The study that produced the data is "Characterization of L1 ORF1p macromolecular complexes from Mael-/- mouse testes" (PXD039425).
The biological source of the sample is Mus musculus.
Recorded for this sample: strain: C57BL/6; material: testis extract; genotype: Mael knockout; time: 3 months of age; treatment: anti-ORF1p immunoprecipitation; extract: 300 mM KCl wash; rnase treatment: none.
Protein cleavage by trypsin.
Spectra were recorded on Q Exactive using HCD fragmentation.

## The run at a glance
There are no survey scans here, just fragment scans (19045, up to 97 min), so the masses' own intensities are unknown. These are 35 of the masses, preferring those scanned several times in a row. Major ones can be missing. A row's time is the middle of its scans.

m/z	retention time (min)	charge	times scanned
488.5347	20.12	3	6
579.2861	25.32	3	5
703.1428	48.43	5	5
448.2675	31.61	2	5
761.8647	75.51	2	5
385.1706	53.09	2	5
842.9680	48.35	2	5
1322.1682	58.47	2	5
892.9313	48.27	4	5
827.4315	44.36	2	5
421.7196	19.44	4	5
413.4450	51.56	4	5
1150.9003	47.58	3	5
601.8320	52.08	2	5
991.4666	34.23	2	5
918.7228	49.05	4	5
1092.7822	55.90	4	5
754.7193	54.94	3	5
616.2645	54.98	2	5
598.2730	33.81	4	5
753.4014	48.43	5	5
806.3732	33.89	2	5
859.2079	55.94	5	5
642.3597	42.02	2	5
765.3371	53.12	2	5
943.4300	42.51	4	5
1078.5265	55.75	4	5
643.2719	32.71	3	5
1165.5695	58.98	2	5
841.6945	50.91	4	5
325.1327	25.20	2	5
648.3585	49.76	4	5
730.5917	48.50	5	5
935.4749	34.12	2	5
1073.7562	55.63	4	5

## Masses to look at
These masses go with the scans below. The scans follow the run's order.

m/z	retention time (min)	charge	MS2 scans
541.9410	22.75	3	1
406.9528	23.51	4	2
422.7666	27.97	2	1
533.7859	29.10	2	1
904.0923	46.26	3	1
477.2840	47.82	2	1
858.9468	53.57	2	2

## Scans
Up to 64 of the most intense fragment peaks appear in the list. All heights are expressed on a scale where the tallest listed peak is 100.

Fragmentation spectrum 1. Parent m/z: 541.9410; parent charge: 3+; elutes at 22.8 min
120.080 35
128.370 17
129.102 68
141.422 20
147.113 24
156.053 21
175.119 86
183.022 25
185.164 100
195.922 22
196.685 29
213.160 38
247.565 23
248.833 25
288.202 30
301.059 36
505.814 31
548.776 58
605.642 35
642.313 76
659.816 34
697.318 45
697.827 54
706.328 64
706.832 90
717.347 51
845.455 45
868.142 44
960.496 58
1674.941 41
Suggested sequence: VLEDAHNKENGELR
How sure: 90%
Assignments:
175.12 y1
185.16 a2
213.16 b2
288.20 y2
548.78 y9²⁺
659.82 b12-H2O²⁺
697.32 y12-H2O²⁺
697.83 y12-NH3²⁺
706.33 y12²⁺
706.83 y12²⁺ isotope
717.35 y6
845.46 y7

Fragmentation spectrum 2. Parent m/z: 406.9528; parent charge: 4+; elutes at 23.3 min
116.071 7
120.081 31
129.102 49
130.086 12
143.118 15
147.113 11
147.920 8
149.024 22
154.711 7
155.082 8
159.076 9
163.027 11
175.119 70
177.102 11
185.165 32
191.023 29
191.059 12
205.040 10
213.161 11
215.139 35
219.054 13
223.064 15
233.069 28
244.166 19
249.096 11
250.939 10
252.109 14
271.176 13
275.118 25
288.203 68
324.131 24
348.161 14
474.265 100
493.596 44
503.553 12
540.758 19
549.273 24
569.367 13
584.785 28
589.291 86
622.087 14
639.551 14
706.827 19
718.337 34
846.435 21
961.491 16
Relative to scan 1, this peptide measures about 0.98 Da heavier. The peaks in common include that scan's b2, y1 and y2. Shifted by that mass, divided by the ion's charge: scan 1's y6 to 718.34, y7 to 846.44, y9²⁺ to 549.27, y12²⁺ to 706.83.
Suggested sequence: VLEDAHNKEN[Deamidated]GELR
How sure: 99%
Assignments:
175.12 y1
185.17 a2
213.16 b2
252.11 internal HN
271.18 y2-NH3
288.20 y2
324.13 internal DAH
474.27 y4
540.76 y9-NH3²⁺
549.27 y9²⁺
584.79 y10²⁺
589.29 y5
706.83 y12²⁺
718.34 y6
846.44 y7

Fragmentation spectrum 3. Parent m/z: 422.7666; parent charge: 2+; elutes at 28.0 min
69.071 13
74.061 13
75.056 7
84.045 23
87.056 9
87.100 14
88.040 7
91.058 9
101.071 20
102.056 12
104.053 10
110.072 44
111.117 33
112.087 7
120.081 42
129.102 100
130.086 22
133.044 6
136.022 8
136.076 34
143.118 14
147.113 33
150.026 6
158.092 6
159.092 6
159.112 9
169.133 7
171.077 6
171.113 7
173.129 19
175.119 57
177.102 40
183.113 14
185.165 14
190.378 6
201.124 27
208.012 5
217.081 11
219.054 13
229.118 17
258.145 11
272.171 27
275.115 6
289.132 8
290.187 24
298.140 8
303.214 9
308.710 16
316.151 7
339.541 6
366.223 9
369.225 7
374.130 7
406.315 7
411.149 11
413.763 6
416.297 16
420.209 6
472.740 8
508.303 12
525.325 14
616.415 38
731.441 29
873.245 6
Suggested sequence: LDSLLKR
How sure: 98%
Assignments:
88.04 Imm-D
112.09 Imm-R-NH3
158.09 y1-NH3
175.12 y1
201.12 a2
229.12 b2
298.14 b3-H2O
303.21 y2
308.71 y5²⁺
316.15 b3
366.22 y6²⁺
413.76 prec-H2O²⁺
416.30 y3
616.42 y5
731.44 y6

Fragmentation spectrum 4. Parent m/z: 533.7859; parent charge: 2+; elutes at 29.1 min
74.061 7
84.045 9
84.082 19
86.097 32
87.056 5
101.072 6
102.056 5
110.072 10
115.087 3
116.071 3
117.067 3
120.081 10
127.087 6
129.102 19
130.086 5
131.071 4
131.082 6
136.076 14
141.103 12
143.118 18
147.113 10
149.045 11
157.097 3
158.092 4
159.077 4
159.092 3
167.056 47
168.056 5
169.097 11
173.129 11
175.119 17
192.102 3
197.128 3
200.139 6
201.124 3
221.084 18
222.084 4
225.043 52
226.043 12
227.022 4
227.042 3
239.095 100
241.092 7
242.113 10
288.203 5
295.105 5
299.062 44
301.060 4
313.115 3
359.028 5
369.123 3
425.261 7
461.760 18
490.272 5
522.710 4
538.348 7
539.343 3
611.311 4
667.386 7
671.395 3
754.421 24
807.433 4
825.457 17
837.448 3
Suggested sequence: SGPASELHIR
How sure: 99%
Assignments:
84.05 Imm-E-H2O
86.10 Imm-L/I
102.06 Imm-E
110.07 Imm-H
117.07 a2
158.09 y1-NH3
175.12 y1
242.11 b3
288.20 y2
425.26 y3
461.76 y8²⁺
490.27 y9²⁺
538.35 y4
667.39 y5
754.42 y6
825.46 y7

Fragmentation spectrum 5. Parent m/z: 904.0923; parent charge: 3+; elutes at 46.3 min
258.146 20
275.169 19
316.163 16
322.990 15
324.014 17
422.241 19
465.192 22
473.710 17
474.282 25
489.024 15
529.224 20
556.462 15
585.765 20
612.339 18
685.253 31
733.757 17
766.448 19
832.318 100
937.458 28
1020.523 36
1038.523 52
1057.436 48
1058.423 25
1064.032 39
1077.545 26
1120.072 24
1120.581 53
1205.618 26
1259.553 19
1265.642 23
Suggested sequence: GSNHSSDFPQLSSTNLTSNSNLFQK
How sure: 90%
Assignments:
258.15 y2-NH3
275.17 y2
422.24 y3
465.19 b9²⁺
529.22 b10²⁺
585.77 b11²⁺
685.25 b7
832.32 b8
937.46 y8
1020.52 y9-H2O
1038.52 y9
1057.44 b10
1265.64 y11

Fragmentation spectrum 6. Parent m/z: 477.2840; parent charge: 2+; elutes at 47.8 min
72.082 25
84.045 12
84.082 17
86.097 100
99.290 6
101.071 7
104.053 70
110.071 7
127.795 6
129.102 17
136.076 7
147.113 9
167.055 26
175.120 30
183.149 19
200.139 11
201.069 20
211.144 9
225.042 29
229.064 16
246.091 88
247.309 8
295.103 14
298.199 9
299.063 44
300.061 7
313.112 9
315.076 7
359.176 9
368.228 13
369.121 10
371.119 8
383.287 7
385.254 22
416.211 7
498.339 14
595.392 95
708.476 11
Suggested sequence: MNLPLPLR
How sure: 99%
Assignments:
86.10 Imm-L/I
104.05 Imm-M
175.12 y1
183.15 internal LP-CO
211.14 internal LP
229.06 b2-NH3
246.09 b2
298.20 y5²⁺
359.18 b3
368.23 y3-NH3
385.25 y3
498.34 y4
595.39 y5
708.48 y6

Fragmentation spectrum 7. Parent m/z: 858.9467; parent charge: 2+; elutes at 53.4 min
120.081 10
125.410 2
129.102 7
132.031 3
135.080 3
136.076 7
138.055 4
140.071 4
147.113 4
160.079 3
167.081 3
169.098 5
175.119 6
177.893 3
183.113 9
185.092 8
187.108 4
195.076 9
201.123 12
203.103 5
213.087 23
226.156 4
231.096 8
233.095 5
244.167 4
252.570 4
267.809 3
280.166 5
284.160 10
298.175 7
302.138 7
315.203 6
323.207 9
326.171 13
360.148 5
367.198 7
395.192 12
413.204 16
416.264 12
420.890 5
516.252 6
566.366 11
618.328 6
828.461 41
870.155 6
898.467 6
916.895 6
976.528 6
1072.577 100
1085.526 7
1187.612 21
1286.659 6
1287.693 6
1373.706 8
Suggested sequence: ETLSVDPFPLSDQIR
How sure: 99%
Assignments:
120.08 Imm-F
169.10 internal SV-H2O
175.12 y1
183.11 internal LS-H2O
187.11 internal SV
201.12 internal LS
203.10 a2
213.09 b2-H2O
231.10 b2
280.17 internal PLS-H2O
298.18 internal PLS
326.17 b3-H2O
413.20 b4-H2O
416.26 y3
618.33 y5
828.46 y7
1072.58 y9
1187.61 y10
1286.66 y11
1373.71 y12

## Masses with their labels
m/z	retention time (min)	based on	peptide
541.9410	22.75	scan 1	VLEDAHNKENGELR
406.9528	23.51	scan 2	VLEDAHNKEN[Deamidated]GELR
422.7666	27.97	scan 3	LDSLLKR
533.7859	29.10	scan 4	SGPASELHIR
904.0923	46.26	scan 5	GSNHSSDFPQLSSTNLTSNSNLFQK
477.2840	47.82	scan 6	MNLPLPLR
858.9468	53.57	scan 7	ETLSVDPFPLSDQIR